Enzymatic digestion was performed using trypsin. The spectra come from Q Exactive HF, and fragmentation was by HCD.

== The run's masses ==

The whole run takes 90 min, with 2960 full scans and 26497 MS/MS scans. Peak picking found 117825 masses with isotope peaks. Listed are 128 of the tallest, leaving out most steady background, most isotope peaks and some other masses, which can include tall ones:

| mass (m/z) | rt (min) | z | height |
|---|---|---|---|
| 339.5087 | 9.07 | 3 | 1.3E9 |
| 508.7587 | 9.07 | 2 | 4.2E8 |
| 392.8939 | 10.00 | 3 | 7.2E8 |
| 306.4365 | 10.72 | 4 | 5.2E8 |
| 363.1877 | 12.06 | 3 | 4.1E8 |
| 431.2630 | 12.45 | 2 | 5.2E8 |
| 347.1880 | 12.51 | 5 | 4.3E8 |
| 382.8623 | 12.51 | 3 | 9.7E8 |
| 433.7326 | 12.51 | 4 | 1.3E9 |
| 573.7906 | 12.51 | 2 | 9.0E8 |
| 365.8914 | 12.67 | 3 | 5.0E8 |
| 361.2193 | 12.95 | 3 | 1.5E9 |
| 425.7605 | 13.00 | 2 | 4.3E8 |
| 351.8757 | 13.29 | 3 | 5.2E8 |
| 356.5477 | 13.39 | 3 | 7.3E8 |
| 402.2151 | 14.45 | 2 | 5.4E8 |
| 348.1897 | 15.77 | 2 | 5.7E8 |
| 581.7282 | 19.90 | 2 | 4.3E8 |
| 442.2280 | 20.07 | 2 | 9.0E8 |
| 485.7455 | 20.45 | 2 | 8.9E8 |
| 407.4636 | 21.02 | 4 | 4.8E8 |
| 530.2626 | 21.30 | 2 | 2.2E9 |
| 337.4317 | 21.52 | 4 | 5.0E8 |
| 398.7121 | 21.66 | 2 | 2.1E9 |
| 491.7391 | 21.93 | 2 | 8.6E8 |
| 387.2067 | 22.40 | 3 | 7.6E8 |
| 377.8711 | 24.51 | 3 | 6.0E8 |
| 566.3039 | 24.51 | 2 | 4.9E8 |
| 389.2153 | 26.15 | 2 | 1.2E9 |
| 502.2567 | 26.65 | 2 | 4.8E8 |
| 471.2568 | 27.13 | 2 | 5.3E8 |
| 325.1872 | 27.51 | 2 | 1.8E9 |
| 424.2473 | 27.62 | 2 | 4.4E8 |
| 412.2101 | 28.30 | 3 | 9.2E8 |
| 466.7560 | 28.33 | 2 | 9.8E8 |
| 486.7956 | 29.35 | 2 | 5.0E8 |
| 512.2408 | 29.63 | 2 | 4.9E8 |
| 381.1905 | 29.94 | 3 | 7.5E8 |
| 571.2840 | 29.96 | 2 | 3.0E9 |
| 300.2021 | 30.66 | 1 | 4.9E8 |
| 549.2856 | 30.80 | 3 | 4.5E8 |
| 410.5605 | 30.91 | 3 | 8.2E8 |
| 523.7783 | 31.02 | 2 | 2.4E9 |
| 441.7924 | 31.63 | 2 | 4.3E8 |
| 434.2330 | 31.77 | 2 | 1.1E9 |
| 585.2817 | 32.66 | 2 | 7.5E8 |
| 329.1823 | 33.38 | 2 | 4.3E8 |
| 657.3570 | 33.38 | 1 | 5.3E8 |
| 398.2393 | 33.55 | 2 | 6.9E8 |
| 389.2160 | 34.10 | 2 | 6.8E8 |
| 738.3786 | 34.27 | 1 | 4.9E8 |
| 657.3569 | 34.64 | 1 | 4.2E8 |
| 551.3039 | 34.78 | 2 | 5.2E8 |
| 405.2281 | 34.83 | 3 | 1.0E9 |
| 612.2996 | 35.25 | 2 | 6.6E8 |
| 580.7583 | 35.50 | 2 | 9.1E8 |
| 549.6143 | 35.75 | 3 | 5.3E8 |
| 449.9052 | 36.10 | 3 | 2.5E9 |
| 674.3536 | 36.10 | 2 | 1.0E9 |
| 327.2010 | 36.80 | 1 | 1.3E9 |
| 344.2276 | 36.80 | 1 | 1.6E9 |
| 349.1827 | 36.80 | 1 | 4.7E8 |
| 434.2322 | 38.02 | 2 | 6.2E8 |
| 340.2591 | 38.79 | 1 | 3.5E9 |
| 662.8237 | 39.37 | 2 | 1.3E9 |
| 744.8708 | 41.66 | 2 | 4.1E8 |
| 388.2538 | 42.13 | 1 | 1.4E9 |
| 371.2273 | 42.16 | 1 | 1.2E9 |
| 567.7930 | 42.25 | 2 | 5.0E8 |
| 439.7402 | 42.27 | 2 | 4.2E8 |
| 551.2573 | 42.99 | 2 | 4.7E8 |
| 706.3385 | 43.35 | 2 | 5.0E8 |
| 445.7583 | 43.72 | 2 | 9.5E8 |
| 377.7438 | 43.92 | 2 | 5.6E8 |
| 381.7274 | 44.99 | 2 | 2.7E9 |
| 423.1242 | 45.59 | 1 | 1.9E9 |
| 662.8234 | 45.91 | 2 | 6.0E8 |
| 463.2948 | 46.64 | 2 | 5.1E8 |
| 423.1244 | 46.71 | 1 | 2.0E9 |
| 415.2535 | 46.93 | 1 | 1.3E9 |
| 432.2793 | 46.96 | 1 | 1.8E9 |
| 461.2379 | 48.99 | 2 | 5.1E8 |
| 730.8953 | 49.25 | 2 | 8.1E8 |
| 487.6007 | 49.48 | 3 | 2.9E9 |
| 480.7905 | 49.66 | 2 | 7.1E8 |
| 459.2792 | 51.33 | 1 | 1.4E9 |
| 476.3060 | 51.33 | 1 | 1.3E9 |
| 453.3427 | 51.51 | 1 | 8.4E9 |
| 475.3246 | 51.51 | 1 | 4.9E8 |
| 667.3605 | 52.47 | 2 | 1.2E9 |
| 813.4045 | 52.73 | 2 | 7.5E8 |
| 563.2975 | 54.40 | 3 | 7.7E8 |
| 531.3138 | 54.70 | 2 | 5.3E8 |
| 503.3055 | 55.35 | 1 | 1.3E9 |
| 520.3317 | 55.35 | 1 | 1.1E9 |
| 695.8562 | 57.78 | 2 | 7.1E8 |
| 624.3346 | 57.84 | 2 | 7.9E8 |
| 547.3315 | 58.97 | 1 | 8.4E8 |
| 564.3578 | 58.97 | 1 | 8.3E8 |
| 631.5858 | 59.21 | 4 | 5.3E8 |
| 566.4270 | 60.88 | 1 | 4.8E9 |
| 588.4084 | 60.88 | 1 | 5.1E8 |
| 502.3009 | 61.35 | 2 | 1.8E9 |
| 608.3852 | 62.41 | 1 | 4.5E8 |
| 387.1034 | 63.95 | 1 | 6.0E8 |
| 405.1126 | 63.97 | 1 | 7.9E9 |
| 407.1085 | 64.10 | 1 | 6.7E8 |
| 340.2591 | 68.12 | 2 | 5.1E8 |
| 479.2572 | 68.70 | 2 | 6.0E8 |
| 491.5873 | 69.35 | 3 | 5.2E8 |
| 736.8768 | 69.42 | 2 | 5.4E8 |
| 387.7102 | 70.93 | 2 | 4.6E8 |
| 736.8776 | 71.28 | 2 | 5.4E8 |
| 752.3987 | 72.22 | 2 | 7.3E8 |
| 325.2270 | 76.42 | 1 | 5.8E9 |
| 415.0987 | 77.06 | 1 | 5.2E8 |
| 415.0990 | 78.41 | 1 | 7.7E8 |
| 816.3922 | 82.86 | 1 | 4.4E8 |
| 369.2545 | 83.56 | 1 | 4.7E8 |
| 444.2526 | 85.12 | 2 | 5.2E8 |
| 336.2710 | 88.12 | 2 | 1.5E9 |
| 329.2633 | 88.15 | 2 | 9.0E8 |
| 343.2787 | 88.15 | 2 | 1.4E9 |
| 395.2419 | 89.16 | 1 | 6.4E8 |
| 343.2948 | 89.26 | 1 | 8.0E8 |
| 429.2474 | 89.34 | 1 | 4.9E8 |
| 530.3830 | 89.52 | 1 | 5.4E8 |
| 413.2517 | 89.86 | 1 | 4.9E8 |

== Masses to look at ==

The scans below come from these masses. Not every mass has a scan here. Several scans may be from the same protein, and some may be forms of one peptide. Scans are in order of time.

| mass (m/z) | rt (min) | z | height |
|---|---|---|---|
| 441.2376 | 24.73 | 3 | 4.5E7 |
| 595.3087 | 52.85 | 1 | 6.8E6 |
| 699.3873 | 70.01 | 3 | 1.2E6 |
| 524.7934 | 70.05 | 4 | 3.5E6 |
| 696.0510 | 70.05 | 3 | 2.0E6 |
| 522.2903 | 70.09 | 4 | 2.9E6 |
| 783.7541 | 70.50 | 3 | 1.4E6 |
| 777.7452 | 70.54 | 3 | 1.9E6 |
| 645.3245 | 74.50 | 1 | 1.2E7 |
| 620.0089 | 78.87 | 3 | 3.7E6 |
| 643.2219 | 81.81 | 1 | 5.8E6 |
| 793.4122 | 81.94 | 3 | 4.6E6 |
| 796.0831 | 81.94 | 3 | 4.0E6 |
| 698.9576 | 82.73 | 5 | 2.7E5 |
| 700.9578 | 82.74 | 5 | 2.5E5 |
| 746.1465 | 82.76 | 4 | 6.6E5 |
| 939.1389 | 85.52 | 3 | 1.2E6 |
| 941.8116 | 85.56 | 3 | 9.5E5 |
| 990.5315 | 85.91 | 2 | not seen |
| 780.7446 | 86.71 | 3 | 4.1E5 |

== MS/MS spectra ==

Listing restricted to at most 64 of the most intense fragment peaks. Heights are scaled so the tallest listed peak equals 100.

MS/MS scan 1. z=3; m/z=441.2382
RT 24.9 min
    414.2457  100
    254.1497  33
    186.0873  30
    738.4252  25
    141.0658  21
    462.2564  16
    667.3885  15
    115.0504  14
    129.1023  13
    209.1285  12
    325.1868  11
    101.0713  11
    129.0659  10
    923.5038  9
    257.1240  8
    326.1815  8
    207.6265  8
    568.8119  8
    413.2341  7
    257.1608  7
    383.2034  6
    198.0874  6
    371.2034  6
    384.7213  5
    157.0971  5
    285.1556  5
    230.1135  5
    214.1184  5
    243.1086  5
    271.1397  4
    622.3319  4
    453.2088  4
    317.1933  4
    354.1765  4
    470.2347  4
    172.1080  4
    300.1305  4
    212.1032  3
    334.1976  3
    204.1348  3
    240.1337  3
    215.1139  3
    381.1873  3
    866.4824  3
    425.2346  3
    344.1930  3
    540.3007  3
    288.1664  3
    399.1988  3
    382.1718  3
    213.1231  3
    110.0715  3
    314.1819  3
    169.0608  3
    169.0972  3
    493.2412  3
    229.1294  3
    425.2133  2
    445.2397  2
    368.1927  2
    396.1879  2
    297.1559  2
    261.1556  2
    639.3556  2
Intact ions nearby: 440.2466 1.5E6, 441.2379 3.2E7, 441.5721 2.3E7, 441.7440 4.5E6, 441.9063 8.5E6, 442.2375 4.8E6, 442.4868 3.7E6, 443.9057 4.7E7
Matched peaks: no assignments
Possible peptides: unassigned

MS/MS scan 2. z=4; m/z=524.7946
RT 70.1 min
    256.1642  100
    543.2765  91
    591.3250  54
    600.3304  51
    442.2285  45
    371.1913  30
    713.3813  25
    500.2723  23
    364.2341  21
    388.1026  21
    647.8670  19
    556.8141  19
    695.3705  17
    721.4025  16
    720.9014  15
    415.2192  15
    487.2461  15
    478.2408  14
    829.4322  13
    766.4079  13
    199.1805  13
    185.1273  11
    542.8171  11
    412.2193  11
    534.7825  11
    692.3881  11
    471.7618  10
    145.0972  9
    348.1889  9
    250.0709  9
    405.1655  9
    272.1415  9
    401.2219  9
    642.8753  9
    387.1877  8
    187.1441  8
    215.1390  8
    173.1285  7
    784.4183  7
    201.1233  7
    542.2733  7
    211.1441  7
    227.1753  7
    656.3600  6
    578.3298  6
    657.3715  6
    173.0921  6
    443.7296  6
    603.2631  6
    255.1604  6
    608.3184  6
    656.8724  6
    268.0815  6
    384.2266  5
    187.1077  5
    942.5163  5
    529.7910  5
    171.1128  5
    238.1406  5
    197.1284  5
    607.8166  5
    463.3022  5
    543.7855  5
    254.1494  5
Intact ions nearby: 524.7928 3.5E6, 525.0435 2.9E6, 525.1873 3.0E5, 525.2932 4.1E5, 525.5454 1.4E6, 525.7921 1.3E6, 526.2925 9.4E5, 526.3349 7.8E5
Matched peaks:
y1 185.1273
y2 256.1642
y3 371.1913
y4 442.2285
y5 543.2765
y5++ 272.1415
y6 656.3600
y7 713.3813
y8 784.4183
b2 227.1753
b3 364.2341
b4 463.3022
b5 578.3298
b7 829.4322
b7++ 415.2192
b8 942.5163
b8++ 471.7618
b9++ 500.2723
b10++ 556.8141
b11++ 600.3304
b12++ 656.8724
b13++ 692.3881
b14++ 720.9014
y7-H2O 695.3705
y7-H2O++ 348.1889
y8-H2O 766.4079
b11-H2O++ 591.3250
b12-H2O++ 647.8670
a2 199.1805
int(TA-CO) 145.0972
int(IG) 171.1128
int(TA) 173.0921
int(IS-CO) 173.1285
int(LT-CO) 187.1441
int(LT-H2O) 197.1284
int(IS) 201.1233
int(LT) 215.1390
b12++ isotope 657.3715
b14++ isotope 721.4025
Possible peptides: {"ILHVDNHIGISIAGLTADAR(+10.01)": "99%"}

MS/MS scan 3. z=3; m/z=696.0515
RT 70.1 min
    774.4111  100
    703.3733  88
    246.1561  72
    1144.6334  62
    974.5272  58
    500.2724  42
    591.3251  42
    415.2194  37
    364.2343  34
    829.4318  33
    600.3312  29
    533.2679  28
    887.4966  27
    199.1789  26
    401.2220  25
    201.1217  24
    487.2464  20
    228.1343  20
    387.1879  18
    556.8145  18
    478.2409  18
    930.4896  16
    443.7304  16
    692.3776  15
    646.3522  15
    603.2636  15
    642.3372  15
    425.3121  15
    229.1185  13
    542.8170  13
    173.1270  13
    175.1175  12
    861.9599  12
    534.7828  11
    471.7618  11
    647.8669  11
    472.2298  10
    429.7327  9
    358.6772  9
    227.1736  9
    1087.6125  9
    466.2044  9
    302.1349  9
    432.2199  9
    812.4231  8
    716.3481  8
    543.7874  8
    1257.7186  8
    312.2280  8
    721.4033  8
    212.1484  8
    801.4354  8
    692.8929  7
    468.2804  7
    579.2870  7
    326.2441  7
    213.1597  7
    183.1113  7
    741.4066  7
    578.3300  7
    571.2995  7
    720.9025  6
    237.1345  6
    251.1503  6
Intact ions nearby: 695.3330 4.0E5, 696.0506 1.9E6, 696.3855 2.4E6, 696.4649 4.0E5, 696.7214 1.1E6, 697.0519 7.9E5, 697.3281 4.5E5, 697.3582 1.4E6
Relative to scan 2, the neutral mass is about 10.02 Da lighter. Recurring here: scan 2's b5, b7, b7++, b8++, b9++, b10++, b11++ and b14++. Moved by the same mass: that scan's y4 to 432.2199, y5 to 533.2679, y6 to 646.3522, y7 to 703.3733, y8 to 774.4111.
Matched peaks:
y1 175.1175
y2 246.1561
y4 432.2199
y5 533.2679
y6 646.3522
y7 703.3733
y8 774.4111
y9 887.4966
y10 974.5272
y11 1087.6125
y12 1144.6334
y13 1257.7186
y16++ 812.4231
y17++ 861.9599
y18++ 930.4896
b2 227.1736
b3 364.2343
b5 578.3300
b6 692.3776
b7 829.4318
b7++ 415.2194
b8++ 471.7618
b9++ 500.2724
b10++ 556.8145
b11++ 600.3312
b14++ 720.9025
b11-H2O++ 591.3251
b12-H2O++ 647.8669
a2 199.1789
a7 801.4354
int(IS-CO) 173.1270
int(IS-H2O) 183.1113
int(IS) 201.1217
int(HV) 237.1345
int(LH) 251.1503
int(HVDN) 466.2044
b14++ isotope 721.4033
Possible peptides: {"ILHVDNHIGISIAGLTADAR": "99%"}

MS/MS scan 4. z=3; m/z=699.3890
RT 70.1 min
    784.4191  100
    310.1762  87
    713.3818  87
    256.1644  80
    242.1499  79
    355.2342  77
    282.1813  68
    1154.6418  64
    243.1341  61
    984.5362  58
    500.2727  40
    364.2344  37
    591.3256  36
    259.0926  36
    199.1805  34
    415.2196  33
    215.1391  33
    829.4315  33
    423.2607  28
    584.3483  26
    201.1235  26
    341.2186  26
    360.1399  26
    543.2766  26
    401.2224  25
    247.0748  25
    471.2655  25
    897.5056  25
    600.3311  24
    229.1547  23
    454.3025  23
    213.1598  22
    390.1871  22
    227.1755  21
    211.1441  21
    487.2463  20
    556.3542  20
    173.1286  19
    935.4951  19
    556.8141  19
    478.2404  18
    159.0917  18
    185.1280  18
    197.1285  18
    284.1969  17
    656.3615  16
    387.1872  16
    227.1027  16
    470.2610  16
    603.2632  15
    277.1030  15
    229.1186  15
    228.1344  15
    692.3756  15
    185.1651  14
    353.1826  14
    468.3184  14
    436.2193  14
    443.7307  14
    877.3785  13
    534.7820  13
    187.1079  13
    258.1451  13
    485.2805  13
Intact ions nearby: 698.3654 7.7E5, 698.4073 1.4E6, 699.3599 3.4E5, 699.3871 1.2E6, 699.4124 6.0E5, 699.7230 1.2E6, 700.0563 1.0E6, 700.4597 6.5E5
Same neutral mass as scan 2, at another charge and at about the same time. Shared peaks include scan 2's b10++, b11++, y1, y2, y5, y6, y7 and y8.
Matched peaks:
y1 185.1280
y2 256.1644
y5 543.2766
y6 656.3615
y7 713.3818
y8 784.4191
y9 897.5056
y10 984.5362
y12 1154.6418
y18++ 935.4951
b2 227.1755
b3 364.2344
b6 692.3756
b7 829.4315
b7++ 415.2196
b9++ 500.2727
b10++ 556.8141
b11++ 600.3311
y3-H2O 353.1826
b11-H2O++ 591.3256
a2 199.1805
int(IS-CO) 173.1286
int(LT-H2O) 197.1285
int(IS) 201.1235
int(LT) 215.1391
int(IAG) 242.1499
int(GIS) 258.1451
int(IGI) 284.1969
int(IAGL) 355.2342
Possible peptides: {"ILHVDNHIGISIAGLTADAR(+10.01)": "99%"}

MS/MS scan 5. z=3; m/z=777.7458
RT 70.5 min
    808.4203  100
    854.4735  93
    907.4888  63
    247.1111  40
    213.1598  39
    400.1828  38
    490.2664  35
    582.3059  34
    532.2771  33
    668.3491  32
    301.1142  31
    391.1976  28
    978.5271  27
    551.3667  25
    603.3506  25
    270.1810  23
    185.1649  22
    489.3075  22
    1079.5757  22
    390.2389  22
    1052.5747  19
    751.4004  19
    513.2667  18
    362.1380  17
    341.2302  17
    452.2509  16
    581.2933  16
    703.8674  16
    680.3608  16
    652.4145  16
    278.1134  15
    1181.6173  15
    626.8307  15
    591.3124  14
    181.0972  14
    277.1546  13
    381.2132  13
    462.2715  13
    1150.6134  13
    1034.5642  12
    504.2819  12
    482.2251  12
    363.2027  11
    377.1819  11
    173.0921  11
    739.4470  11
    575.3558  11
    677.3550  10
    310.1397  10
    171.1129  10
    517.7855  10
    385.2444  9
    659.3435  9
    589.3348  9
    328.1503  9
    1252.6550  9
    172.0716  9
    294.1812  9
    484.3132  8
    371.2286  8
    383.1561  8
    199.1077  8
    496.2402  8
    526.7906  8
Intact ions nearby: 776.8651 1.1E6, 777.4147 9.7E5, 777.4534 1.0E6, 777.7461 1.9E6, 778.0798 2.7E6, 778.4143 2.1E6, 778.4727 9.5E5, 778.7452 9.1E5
Matched peaks:
y2 294.1812
y3 381.2132
y4 452.2509
y5 581.2933
y6 680.3608
y7 751.4004
y8 808.4203
y9 907.4888
y10 978.5271
y11 1079.5757
y12 1150.6134
b3 341.2302
b5 551.3667
b6 652.4145
b7 739.4470
b8 854.4735
b10 1052.5747
b10++ 526.7906
b11 1181.6173
b11++ 591.3124
b12 1252.6550
b12++ 626.8307
b13++ 677.3550
y2-NH3 277.1546
y3-H2O 363.2027
b10-H2O 1034.5642
b10-H2O++ 517.7855
b11-H2O++ 582.3059
b13-H2O++ 668.3491
b14-H2O++ 703.8674
int(AV) 171.1129
int(AT) 173.0921
int(PT-H2O) 181.0972
int(PT) 199.1077
int(PTE-H2O) 310.1397
int(PTE) 328.1503
Possible peptides: {"RLAPITSDPTEATAVGAVEASFK": "99%"}

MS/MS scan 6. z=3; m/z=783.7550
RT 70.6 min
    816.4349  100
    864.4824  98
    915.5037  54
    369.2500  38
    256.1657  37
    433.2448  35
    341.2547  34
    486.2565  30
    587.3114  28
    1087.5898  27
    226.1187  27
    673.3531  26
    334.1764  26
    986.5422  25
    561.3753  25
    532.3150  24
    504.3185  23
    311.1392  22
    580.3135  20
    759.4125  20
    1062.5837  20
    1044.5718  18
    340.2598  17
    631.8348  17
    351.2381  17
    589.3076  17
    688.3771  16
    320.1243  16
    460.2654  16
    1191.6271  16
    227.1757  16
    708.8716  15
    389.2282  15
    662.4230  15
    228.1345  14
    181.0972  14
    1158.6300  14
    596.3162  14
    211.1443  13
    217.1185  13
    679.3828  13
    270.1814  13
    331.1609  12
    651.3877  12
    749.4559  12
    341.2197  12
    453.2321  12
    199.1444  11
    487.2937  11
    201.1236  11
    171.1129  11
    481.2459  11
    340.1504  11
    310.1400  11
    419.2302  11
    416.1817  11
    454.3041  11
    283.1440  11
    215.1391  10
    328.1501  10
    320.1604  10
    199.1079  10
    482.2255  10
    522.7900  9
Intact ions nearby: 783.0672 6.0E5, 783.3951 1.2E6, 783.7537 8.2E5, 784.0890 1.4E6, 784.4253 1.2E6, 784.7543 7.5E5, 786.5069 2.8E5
Matched peaks:
y3 389.2282
y4 460.2654
y5 589.3076
y6 688.3771
y7 759.4125
y8 816.4349
y9 915.5037
y10 986.5422
y11 1087.5898
y12 1158.6300
b3 351.2381
b5 561.3753
b6 662.4230
b7 749.4559
b8 864.4824
b10 1062.5837
b11 1191.6271
b11++ 596.3162
b12++ 631.8348
b10-H2O 1044.5718
b10-H2O++ 522.7900
b11-H2O++ 587.3114
b13-H2O++ 673.3531
b14-H2O++ 708.8716
int(AV) 171.1129
int(PT-H2O) 181.0972
int(PT) 199.1079
int(PI) 211.1443
int(IT) 215.1391
int(AVG) 228.1345
int(PTE-H2O) 310.1400
int(PTE) 328.1501
Possible peptides: {"R(+10.01)LAPITSDPTEATAVGAVEASFK(+8.01)": "99%"}

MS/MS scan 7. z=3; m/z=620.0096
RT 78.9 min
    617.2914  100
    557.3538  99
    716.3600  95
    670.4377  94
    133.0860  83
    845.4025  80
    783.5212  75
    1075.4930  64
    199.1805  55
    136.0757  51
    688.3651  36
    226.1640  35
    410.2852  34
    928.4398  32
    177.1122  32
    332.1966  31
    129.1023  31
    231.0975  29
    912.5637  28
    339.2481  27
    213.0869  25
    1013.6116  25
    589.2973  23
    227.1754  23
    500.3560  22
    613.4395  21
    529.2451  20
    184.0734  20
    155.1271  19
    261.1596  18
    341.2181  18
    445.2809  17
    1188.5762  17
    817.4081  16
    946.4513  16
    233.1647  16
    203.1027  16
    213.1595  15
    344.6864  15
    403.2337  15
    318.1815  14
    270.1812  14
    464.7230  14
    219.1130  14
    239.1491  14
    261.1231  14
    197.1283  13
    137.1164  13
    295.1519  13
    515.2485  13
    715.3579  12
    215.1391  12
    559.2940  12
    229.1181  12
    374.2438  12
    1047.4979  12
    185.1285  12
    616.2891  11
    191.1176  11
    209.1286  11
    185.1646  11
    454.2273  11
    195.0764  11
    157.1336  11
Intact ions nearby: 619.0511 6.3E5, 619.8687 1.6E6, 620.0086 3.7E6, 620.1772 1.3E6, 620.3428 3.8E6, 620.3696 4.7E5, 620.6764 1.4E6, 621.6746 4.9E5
Matched peaks:
y1 155.1271
y2 226.1640
y3 339.2481
y4 410.2852
y5 557.3538
y6 670.4377
y7 783.5212
y8 912.5637
y9 1013.6116
b4 454.2273
b5 617.2914
b6 716.3600
b7 845.4025
b8 946.4513
b9 1075.4930
b10 1188.5762
y1-H2O 137.1164
b8-H2O 928.4398
b8-H2O++ 464.7230
b9-H2O++ 529.2451
a5 589.2973
a6 688.3651
a7 817.4081
a9 1047.4979
int(AL-CO) 157.1336
int(AL) 185.1285
int(FA-CO) 191.1176
int(LI-CO) 199.1805
int(ET-CO) 203.1027
int(ET-H2O) 213.0869
int(FA) 219.1130
int(LI) 227.1754
int(VE) 229.1181
int(ET) 231.0975
int(IF-CO) 233.1647
int(IF) 261.1596
int(IFA) 332.1966
int(LIF) 374.2438
int(FALA) 403.2337
int(LIFA) 445.2809
imm. Y 136.0757
Possible peptides: {"AR(+10.01)ESYVETELIFALAK(+8.01)": "99%"}

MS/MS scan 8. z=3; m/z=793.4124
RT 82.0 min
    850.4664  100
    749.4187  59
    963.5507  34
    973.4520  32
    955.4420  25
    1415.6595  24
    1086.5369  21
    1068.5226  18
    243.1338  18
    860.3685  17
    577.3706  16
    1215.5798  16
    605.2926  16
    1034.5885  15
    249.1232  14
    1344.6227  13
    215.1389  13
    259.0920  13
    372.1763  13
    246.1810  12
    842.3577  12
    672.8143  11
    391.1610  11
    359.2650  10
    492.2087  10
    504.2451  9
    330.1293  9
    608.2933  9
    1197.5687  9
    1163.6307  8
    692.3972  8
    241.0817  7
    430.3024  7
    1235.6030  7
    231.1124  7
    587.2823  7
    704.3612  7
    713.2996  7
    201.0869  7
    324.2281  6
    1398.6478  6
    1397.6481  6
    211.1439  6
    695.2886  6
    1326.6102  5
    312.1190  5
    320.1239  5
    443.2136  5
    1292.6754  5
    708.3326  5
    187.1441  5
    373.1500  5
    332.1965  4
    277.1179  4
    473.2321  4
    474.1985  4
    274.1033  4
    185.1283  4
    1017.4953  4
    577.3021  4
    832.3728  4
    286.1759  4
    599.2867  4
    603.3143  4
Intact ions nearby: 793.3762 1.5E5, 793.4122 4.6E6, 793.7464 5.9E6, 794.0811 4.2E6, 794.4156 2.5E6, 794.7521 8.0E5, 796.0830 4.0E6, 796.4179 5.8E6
Matched peaks:
y2 246.1810
y3 359.2650
y4 430.3024
y5 577.3706
y6 692.3972
y7 749.4187
y8 850.4664
y9 963.5507
y10 1034.5885
y11 1163.6307
y12 1292.6754
b2 277.1179
b3 391.1610
b6 713.2996
b7 860.3685
b8 973.4520
b9 1086.5369
b10 1215.5798
b10++ 608.2933
b11 1344.6227
b11++ 672.8143
b12 1415.6595
b12++ 708.3326
b3-H2O 373.1500
b6-H2O 695.2886
b7-H2O 842.3577
b8-H2O 955.4420
b9-H2O 1068.5226
b10-H2O 1197.5687
b10-H2O++ 599.2867
b11-H2O 1326.6102
b12-H2O 1397.6481
a2 249.1232
a7 832.3728
int(AI) 185.1283
int(IT-CO) 187.1441
int(EA) 201.0869
int(IT) 215.1389
int(EE-H2O) 241.0817
int(LE) 243.1338
int(EE) 259.0920
int(TGD) 274.1033
int(AIT) 286.1759
int(EEA-H2O) 312.1190
int(GDF) 320.1239
int(EEA) 330.1293
int(FAL) 332.1965
int(LEE) 372.1763
int(LEEA) 443.2136
b12-H2O isotope 1398.6478
Possible peptides: {"EFNGQHFILEEAITGDFALVK": "90%"}

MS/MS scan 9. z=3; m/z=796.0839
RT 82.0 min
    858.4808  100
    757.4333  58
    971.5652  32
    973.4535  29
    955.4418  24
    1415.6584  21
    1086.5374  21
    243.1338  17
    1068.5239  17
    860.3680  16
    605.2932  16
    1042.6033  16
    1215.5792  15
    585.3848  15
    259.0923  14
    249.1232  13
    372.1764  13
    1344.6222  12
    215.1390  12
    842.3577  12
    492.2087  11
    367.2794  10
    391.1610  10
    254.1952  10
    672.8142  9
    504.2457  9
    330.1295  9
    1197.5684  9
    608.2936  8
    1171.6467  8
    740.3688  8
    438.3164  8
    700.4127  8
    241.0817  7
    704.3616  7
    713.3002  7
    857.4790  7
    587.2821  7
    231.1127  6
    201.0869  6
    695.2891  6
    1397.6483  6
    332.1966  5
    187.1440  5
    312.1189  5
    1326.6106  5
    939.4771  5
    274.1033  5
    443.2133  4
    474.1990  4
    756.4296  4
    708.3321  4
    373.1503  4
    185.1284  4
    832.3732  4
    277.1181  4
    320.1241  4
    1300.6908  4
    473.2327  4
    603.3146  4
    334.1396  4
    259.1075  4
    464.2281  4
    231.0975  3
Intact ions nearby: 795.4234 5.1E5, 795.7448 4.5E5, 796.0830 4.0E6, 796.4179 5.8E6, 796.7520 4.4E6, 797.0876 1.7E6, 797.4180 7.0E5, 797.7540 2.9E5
Compared with scan 8, this peptide measures about 8.01 Da heavier. Recurring here: that scan's b8, b9, b10, b10++, b11, b11++, b12 and b12++. Shifted by that mass: that scan's y2 to 254.1952, y3 to 367.2794, y4 to 438.3164, y5 to 585.3848, y6 to 700.4127.
Matched peaks:
y2 254.1952
y3 367.2794
y4 438.3164
y5 585.3848
y6 700.4127
y7 757.4333
y8 858.4808
y9 971.5652
y10 1042.6033
y11 1171.6467
y12 1300.6908
b2 277.1181
b3 391.1610
b6 713.3002
b7 860.3680
b8 973.4535
b9 1086.5374
b10 1215.5792
b10++ 608.2936
b11 1344.6222
b11++ 672.8142
b12 1415.6584
b12++ 708.3321
b2-H2O 259.1075
b3-H2O 373.1503
b6-H2O 695.2891
b7-H2O 842.3577
b8-H2O 955.4418
b9-H2O 1068.5239
b10-H2O 1197.5684
b11-H2O 1326.6106
b12-H2O 1397.6483
a2 249.1232
a7 832.3732
int(AI) 185.1284
int(IT-CO) 187.1440
int(EA) 201.0869
int(IT) 215.1390
int(EE-CO) 231.0975
int(EE-H2O) 241.0817
int(LE) 243.1338
int(EE) 259.0923
int(TGD) 274.1033
int(EEA-H2O) 312.1189
int(GDF) 320.1241
int(EEA) 330.1295
int(FAL) 332.1966
int(DFA) 334.1396
int(LEE) 372.1764
int(LEEA) 443.2133
Possible peptides: {"EFNGQHFILEEAITGDFALVK(+8.01)": "90%"}

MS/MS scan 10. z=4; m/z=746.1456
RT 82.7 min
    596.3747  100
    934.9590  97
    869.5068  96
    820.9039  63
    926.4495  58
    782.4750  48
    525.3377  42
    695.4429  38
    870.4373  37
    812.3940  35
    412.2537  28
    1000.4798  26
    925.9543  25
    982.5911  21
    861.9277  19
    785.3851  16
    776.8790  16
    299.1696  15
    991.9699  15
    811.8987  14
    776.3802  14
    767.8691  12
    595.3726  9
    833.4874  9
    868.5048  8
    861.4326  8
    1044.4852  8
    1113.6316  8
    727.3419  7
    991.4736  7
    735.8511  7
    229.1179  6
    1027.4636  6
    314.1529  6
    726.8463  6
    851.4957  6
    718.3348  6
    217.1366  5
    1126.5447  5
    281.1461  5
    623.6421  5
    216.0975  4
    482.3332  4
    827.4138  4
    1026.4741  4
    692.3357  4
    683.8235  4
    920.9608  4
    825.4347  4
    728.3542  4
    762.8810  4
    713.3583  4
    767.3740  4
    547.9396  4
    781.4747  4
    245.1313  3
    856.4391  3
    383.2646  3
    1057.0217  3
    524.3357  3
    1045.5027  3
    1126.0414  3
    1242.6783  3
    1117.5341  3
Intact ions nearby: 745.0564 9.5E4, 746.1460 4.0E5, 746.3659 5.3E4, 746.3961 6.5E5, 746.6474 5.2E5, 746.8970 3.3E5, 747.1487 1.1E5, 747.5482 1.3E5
Matched peaks:
y2 299.1696
y3 412.2537
y4 525.3377
y5 596.3747
y6 695.4429
y7 782.4750
y8 869.5068
y9 982.5911
y10 1113.6316
y11 1242.6783
b2 216.0975
b9 1044.4852
b12++ 692.3357
b13++ 735.8511
b14++ 785.3851
b15++ 820.9039
b16++ 870.4373
b17++ 934.9590
b17+++ 623.6421
b18++ 1000.4798
b19++ 1057.0217
y8-H2O 851.4957
b9-H2O 1026.4741
b9-NH3 1027.4636
b12-NH3++ 683.8235
b13-H2O++ 726.8463
b13-NH3++ 727.3419
b14-H2O++ 776.3802
b14-NH3++ 776.8790
b15-H2O++ 811.8987
b15-NH3++ 812.3940
b16-H2O++ 861.4326
b16-NH3++ 861.9277
b17-H2O++ 925.9543
b17-NH3++ 926.4495
b18-H2O++ 991.4736
b18-NH3++ 991.9699
int(ML-CO) 217.1366
int(VE) 229.1179
int(ML) 245.1313
Possible peptides: {"QSPEHNLTHPELSVAVEMLSSVALINR(+10.01)": "90%"}

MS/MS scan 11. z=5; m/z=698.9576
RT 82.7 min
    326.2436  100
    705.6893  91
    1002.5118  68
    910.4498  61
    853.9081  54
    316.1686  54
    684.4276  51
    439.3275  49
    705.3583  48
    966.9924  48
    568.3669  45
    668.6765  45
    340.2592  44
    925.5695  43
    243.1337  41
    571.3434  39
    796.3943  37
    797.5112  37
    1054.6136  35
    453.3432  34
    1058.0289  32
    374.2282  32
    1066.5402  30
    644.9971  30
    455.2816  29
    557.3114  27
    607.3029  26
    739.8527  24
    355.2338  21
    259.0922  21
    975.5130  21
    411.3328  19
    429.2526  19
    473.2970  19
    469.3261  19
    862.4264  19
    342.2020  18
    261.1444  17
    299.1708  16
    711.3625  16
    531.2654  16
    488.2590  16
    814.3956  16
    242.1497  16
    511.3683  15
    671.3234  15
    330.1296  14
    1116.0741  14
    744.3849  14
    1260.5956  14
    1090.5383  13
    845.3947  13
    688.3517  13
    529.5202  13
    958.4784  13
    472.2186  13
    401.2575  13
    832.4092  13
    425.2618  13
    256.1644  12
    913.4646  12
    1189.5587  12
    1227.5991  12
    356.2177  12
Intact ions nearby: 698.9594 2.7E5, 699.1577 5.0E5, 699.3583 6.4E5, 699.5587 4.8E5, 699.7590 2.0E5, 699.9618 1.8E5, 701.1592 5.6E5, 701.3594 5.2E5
Matched peaks:
y3 425.2618
y7 862.4264
y8 975.5130
y8++ 488.2590
y9 1090.5383
y10 1227.5991
y11++ 671.3234
y12++ 739.8527
y13++ 796.3943
y13+++ 531.2654
y14++ 853.9081
y15++ 910.4498
y15+++ 607.3029
y16++ 966.9924
y16+++ 644.9971
y17++ 1002.5118
y17+++ 668.6765
y18++ 1066.5402
y18+++ 711.3625
y19++ 1116.0741
y19+++ 744.3849
b3 316.1686
b4 429.2526
b5 557.3114
b6 688.3517
b8 832.4092
b11 1189.5587
b12 1260.5956
y7-NH3 845.3947
y8-NH3 958.4784
y18-NH3++ 1058.0289
b8-H2O 814.3956
b9-H2O 913.4646
a4 401.2575
int(IQ) 242.1497
int(EE) 259.0922
int(AVQ) 299.1708
int(EEA) 330.1296
int(LID) 342.2020
int(LIQ) 355.2338
Possible peptides: {"MALIQMGSVEEAVQALIDLHNHDLGENHHLR": "90%"}

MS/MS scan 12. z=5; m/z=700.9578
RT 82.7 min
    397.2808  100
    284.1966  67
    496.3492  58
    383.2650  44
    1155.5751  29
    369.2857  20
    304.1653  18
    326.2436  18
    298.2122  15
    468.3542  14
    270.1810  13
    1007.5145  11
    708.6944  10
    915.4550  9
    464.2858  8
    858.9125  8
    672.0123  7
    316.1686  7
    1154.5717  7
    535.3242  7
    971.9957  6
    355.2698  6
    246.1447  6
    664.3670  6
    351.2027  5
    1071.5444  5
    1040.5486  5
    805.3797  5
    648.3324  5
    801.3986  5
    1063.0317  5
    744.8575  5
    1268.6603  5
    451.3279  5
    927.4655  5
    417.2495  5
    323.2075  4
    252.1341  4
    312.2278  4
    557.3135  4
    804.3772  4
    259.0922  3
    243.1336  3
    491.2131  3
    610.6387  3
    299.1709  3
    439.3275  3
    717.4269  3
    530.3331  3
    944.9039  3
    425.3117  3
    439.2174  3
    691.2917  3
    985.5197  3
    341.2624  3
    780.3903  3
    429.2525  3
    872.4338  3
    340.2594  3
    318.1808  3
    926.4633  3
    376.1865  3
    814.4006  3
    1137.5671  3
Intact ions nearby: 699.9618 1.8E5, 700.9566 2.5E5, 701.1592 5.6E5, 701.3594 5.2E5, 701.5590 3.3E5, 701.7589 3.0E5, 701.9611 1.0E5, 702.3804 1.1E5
Compared with scan 11, this peptide measures about 10.00 Da heavier. The peaks in common include scan 11's b3, b4 and b5. Moved by the same mass, divided by the ion's charge: that scan's y7 to 872.4338, y8 to 985.5197, y12++ to 744.8575, y13++ to 801.3986, y14++ to 858.9125.
Matched peaks:
y2 298.2122
y7 872.4338
y8 985.5197
y12++ 744.8575
y13++ 801.3986
y14++ 858.9125
y15++ 915.4550
y15+++ 610.6387
y16++ 971.9957
y16+++ 648.3324
y17++ 1007.5145
y17+++ 672.0123
y18++ 1071.5444
b3 316.1686
b4 429.2525
b5 557.3135
y18-NH3++ 1063.0317
Possible peptides: {"MALIQMGSVEEAVQALIDLHNHDLGENHHLR(+10.01)": "90%"}

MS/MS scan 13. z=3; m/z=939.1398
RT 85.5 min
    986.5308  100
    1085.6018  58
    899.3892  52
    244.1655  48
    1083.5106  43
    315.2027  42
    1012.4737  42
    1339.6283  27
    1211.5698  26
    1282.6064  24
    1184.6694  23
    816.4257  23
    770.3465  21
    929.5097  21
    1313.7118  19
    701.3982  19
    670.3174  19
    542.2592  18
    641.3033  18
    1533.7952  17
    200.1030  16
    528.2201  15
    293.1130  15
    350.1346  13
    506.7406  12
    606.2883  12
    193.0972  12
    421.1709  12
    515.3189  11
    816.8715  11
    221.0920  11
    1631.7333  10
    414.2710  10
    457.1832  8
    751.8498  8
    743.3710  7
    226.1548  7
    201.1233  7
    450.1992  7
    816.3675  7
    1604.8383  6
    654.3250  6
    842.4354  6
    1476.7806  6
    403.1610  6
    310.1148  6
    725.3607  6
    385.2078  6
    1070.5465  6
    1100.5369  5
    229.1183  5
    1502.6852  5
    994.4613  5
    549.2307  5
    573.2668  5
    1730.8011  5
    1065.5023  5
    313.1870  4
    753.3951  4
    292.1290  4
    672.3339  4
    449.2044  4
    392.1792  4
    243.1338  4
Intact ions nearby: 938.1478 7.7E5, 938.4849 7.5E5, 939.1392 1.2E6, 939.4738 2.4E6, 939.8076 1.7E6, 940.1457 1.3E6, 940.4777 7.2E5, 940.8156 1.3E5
Matched peaks:
y2 244.1655
y3 315.2027
y4 414.2710
y5 515.3189
y6 701.3982
y7 816.4257
y8 929.5097
y9 986.5308
y10 1085.6018
y11 1184.6694
y12 1313.7118
y13 1476.7806
y14 1533.7952
y15 1604.8383
b3 310.1148
b4 457.1832
b5 528.2201
b6 641.3033
b7 770.3465
b8 899.3892
b8++ 450.1992
b9 1012.4737
b9++ 506.7406
b10 1083.5106
b10++ 542.2592
b11 1211.5698
b11++ 606.2883
b12 1282.6064
b13 1339.6283
b13++ 670.3174
b14 1502.6852
b14++ 751.8498
b15 1631.7333
b15++ 816.3675
b16 1730.8011
y2-H2O 226.1548
b9-H2O 994.4613
b10-H2O 1065.5023
int(GY-CO) 193.0972
int(AQ) 200.1030
int(TV) 201.1233
int(GY) 221.0920
int(EV) 229.1183
int(LE) 243.1338
int(AGY) 292.1290
int(YE) 293.1130
int(LAQ) 313.1870
int(GYE) 350.1346
int(EVVG) 385.2078
int(YEV) 392.1792
int(DWT) 403.1610
int(AGYE) 421.1709
int(GYEV) 449.2044
b15++ isotope 816.8715
Possible peptides: {"DGHFALEELAQAGYEVVGLDWTVAPK": "99%"}

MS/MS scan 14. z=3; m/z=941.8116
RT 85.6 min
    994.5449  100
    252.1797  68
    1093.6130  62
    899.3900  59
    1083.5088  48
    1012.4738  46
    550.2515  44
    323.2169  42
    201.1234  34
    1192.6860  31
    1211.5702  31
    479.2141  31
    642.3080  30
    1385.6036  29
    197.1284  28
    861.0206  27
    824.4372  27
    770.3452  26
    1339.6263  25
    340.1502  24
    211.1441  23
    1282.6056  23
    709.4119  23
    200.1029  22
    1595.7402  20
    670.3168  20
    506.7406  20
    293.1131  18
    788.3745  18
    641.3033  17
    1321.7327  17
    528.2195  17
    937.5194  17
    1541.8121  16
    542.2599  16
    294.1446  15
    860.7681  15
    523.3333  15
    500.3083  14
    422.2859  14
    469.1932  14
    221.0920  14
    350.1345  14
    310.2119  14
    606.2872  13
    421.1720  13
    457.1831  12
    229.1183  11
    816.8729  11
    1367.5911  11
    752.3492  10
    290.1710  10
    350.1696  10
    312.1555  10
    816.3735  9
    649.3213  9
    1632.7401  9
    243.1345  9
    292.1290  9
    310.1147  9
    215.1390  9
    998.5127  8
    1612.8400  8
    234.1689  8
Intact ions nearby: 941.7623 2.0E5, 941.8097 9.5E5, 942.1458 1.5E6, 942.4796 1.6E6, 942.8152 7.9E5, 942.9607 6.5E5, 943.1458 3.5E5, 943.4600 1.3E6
Against scan 13, this peptide measures about 8.02 Da heavier. Recurring here: scan 13's b10, b10++, b11, b11++, b12, b13, b13++ and b15++. Shifted by that mass: that scan's y2 to 252.1797, y3 to 323.2169, y4 to 422.2859, y5 to 523.3333, y6 to 709.4119.
Matched peaks:
y2 252.1797
y3 323.2169
y4 422.2859
y5 523.3333
y6 709.4119
y7 824.4372
y8 937.5194
y9 994.5449
y10 1093.6130
y11 1192.6860
y12 1321.7327
y14 1541.8121
y15 1612.8400
b3 310.1147
b4 457.1831
b5 528.2195
b6 641.3033
b7 770.3452
b8 899.3900
b9 1012.4738
b9++ 506.7406
b10 1083.5088
b10++ 542.2599
b11 1211.5702
b11++ 606.2872
b12 1282.6056
b13 1339.6263
b13++ 670.3168
b15++ 816.3735
y2-H2O 234.1689
int(AQ) 200.1029
int(TV) 201.1234
int(LE-CO) 215.1390
int(GY) 221.0920
int(EV) 229.1183
int(LE) 243.1345
int(AGY) 292.1290
int(YE) 293.1131
int(GYE) 350.1345
int(AGYE) 421.1720
b15++ isotope 816.8729
Possible peptides: {"DGHFALEELAQAGYEVVGLDWTVAPK(+8.01)": "99%"}

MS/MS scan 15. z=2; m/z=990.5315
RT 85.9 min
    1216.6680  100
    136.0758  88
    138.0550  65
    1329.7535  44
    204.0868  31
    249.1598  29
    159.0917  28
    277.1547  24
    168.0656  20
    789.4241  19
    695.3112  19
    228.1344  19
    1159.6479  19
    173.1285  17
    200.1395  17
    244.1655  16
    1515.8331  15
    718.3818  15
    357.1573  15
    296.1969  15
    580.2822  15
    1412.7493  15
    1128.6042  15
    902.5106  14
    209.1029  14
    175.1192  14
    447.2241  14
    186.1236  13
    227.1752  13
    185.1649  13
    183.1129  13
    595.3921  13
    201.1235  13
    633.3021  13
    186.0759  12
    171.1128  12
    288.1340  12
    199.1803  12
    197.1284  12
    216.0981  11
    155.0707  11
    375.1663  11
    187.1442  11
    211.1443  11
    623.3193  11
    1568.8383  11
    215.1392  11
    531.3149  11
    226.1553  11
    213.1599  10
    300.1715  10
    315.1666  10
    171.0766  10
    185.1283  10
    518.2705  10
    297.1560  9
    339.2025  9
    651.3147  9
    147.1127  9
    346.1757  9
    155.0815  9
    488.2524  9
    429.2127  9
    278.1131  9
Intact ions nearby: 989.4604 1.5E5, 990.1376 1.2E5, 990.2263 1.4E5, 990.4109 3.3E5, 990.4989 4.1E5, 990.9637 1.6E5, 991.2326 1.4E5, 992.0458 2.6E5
Matched peaks:
y4 518.2705
y6 718.3818
y7 789.4241
y8 902.5106
y11 1159.6479
y12 1216.6680
y13 1329.7535
y14 1515.8331
b2 277.1547
b5 651.3147
b3-H2O 346.1757
b4-H2O 447.2241
b5-H2O 633.3021
a2 249.1598
a5 623.3193
int(IG) 171.1128
int(SI-CO) 173.1285
int(SI-H2O) 183.1129
int(LA) 185.1283
int(IL-CO) 199.1803
int(SI) 201.1235
int(IL) 227.1752
int(IGG) 228.1344
int(TW) 288.1340
int(WI) 300.1715
int(IGGS) 315.1666
int(STW-H2O) 357.1573
int(STW) 375.1663
int(STWI) 488.2524
imm. Y 136.0758
imm. W 159.0917
Possible peptides: {"LYSTWIGGSILASLDTFK(+8.01)": "99%"}

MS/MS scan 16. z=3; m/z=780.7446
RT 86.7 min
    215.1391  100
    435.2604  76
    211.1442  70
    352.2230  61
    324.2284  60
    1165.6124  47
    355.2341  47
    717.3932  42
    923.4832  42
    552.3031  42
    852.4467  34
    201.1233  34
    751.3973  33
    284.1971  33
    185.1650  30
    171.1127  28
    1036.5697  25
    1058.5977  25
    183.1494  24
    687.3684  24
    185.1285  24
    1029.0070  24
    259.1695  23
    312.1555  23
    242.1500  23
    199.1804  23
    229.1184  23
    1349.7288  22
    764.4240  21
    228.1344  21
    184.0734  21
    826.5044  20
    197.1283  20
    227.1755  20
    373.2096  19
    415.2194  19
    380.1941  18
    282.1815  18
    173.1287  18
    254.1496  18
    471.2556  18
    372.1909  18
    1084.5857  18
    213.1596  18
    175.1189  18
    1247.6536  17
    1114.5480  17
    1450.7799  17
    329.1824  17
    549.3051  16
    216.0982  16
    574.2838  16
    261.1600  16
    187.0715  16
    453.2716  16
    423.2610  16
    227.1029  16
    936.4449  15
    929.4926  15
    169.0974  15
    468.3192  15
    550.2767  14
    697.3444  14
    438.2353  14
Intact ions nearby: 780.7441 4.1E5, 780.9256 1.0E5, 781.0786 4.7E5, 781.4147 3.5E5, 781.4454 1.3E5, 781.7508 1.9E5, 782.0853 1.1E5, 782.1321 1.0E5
Matched peaks:
y4 552.3031
y7 751.3973
y8 852.4467
y9 923.4832
y10 1036.5697
y11 1165.6124
y13 1349.7288
y14 1450.7799
b2 187.0715
Possible peptides: {"ADIWSFGITAIELATGAAPYHK(+8.01)": "90%"}

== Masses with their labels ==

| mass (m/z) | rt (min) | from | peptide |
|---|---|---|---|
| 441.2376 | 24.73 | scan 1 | unknown |
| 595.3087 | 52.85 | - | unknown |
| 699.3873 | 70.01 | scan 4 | ILHVDNHIGISIAGLTADAR(+10.01) |
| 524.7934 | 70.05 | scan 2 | ILHVDNHIGISIAGLTADAR(+10.01) |
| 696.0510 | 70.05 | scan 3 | ILHVDNHIGISIAGLTADAR |
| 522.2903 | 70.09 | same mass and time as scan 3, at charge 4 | ILHVDNHIGISIAGLTADAR |
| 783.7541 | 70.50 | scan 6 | R(+10.01)LAPITSDPTEATAVGAVEASFK(+8.01) |
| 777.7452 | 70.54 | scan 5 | RLAPITSDPTEATAVGAVEASFK |
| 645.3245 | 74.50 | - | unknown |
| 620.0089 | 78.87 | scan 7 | AR(+10.01)ESYVETELIFALAK(+8.01) |
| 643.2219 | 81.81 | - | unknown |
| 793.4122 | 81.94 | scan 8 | EFNGQHFILEEAITGDFALVK |
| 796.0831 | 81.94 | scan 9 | EFNGQHFILEEAITGDFALVK(+8.01) |
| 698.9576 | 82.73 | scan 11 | MALIQMGSVEEAVQALIDLHNHDLGENHHLR |
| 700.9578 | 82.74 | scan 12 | MALIQMGSVEEAVQALIDLHNHDLGENHHLR(+10.01) |
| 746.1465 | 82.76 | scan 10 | QSPEHNLTHPELSVAVEMLSSVALINR(+10.01) |
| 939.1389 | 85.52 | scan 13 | DGHFALEELAQAGYEVVGLDWTVAPK |
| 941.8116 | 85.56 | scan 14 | DGHFALEELAQAGYEVVGLDWTVAPK(+8.01) |
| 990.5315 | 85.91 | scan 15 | LYSTWIGGSILASLDTFK(+8.01) |
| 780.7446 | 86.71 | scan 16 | ADIWSFGITAIELATGAAPYHK(+8.01) |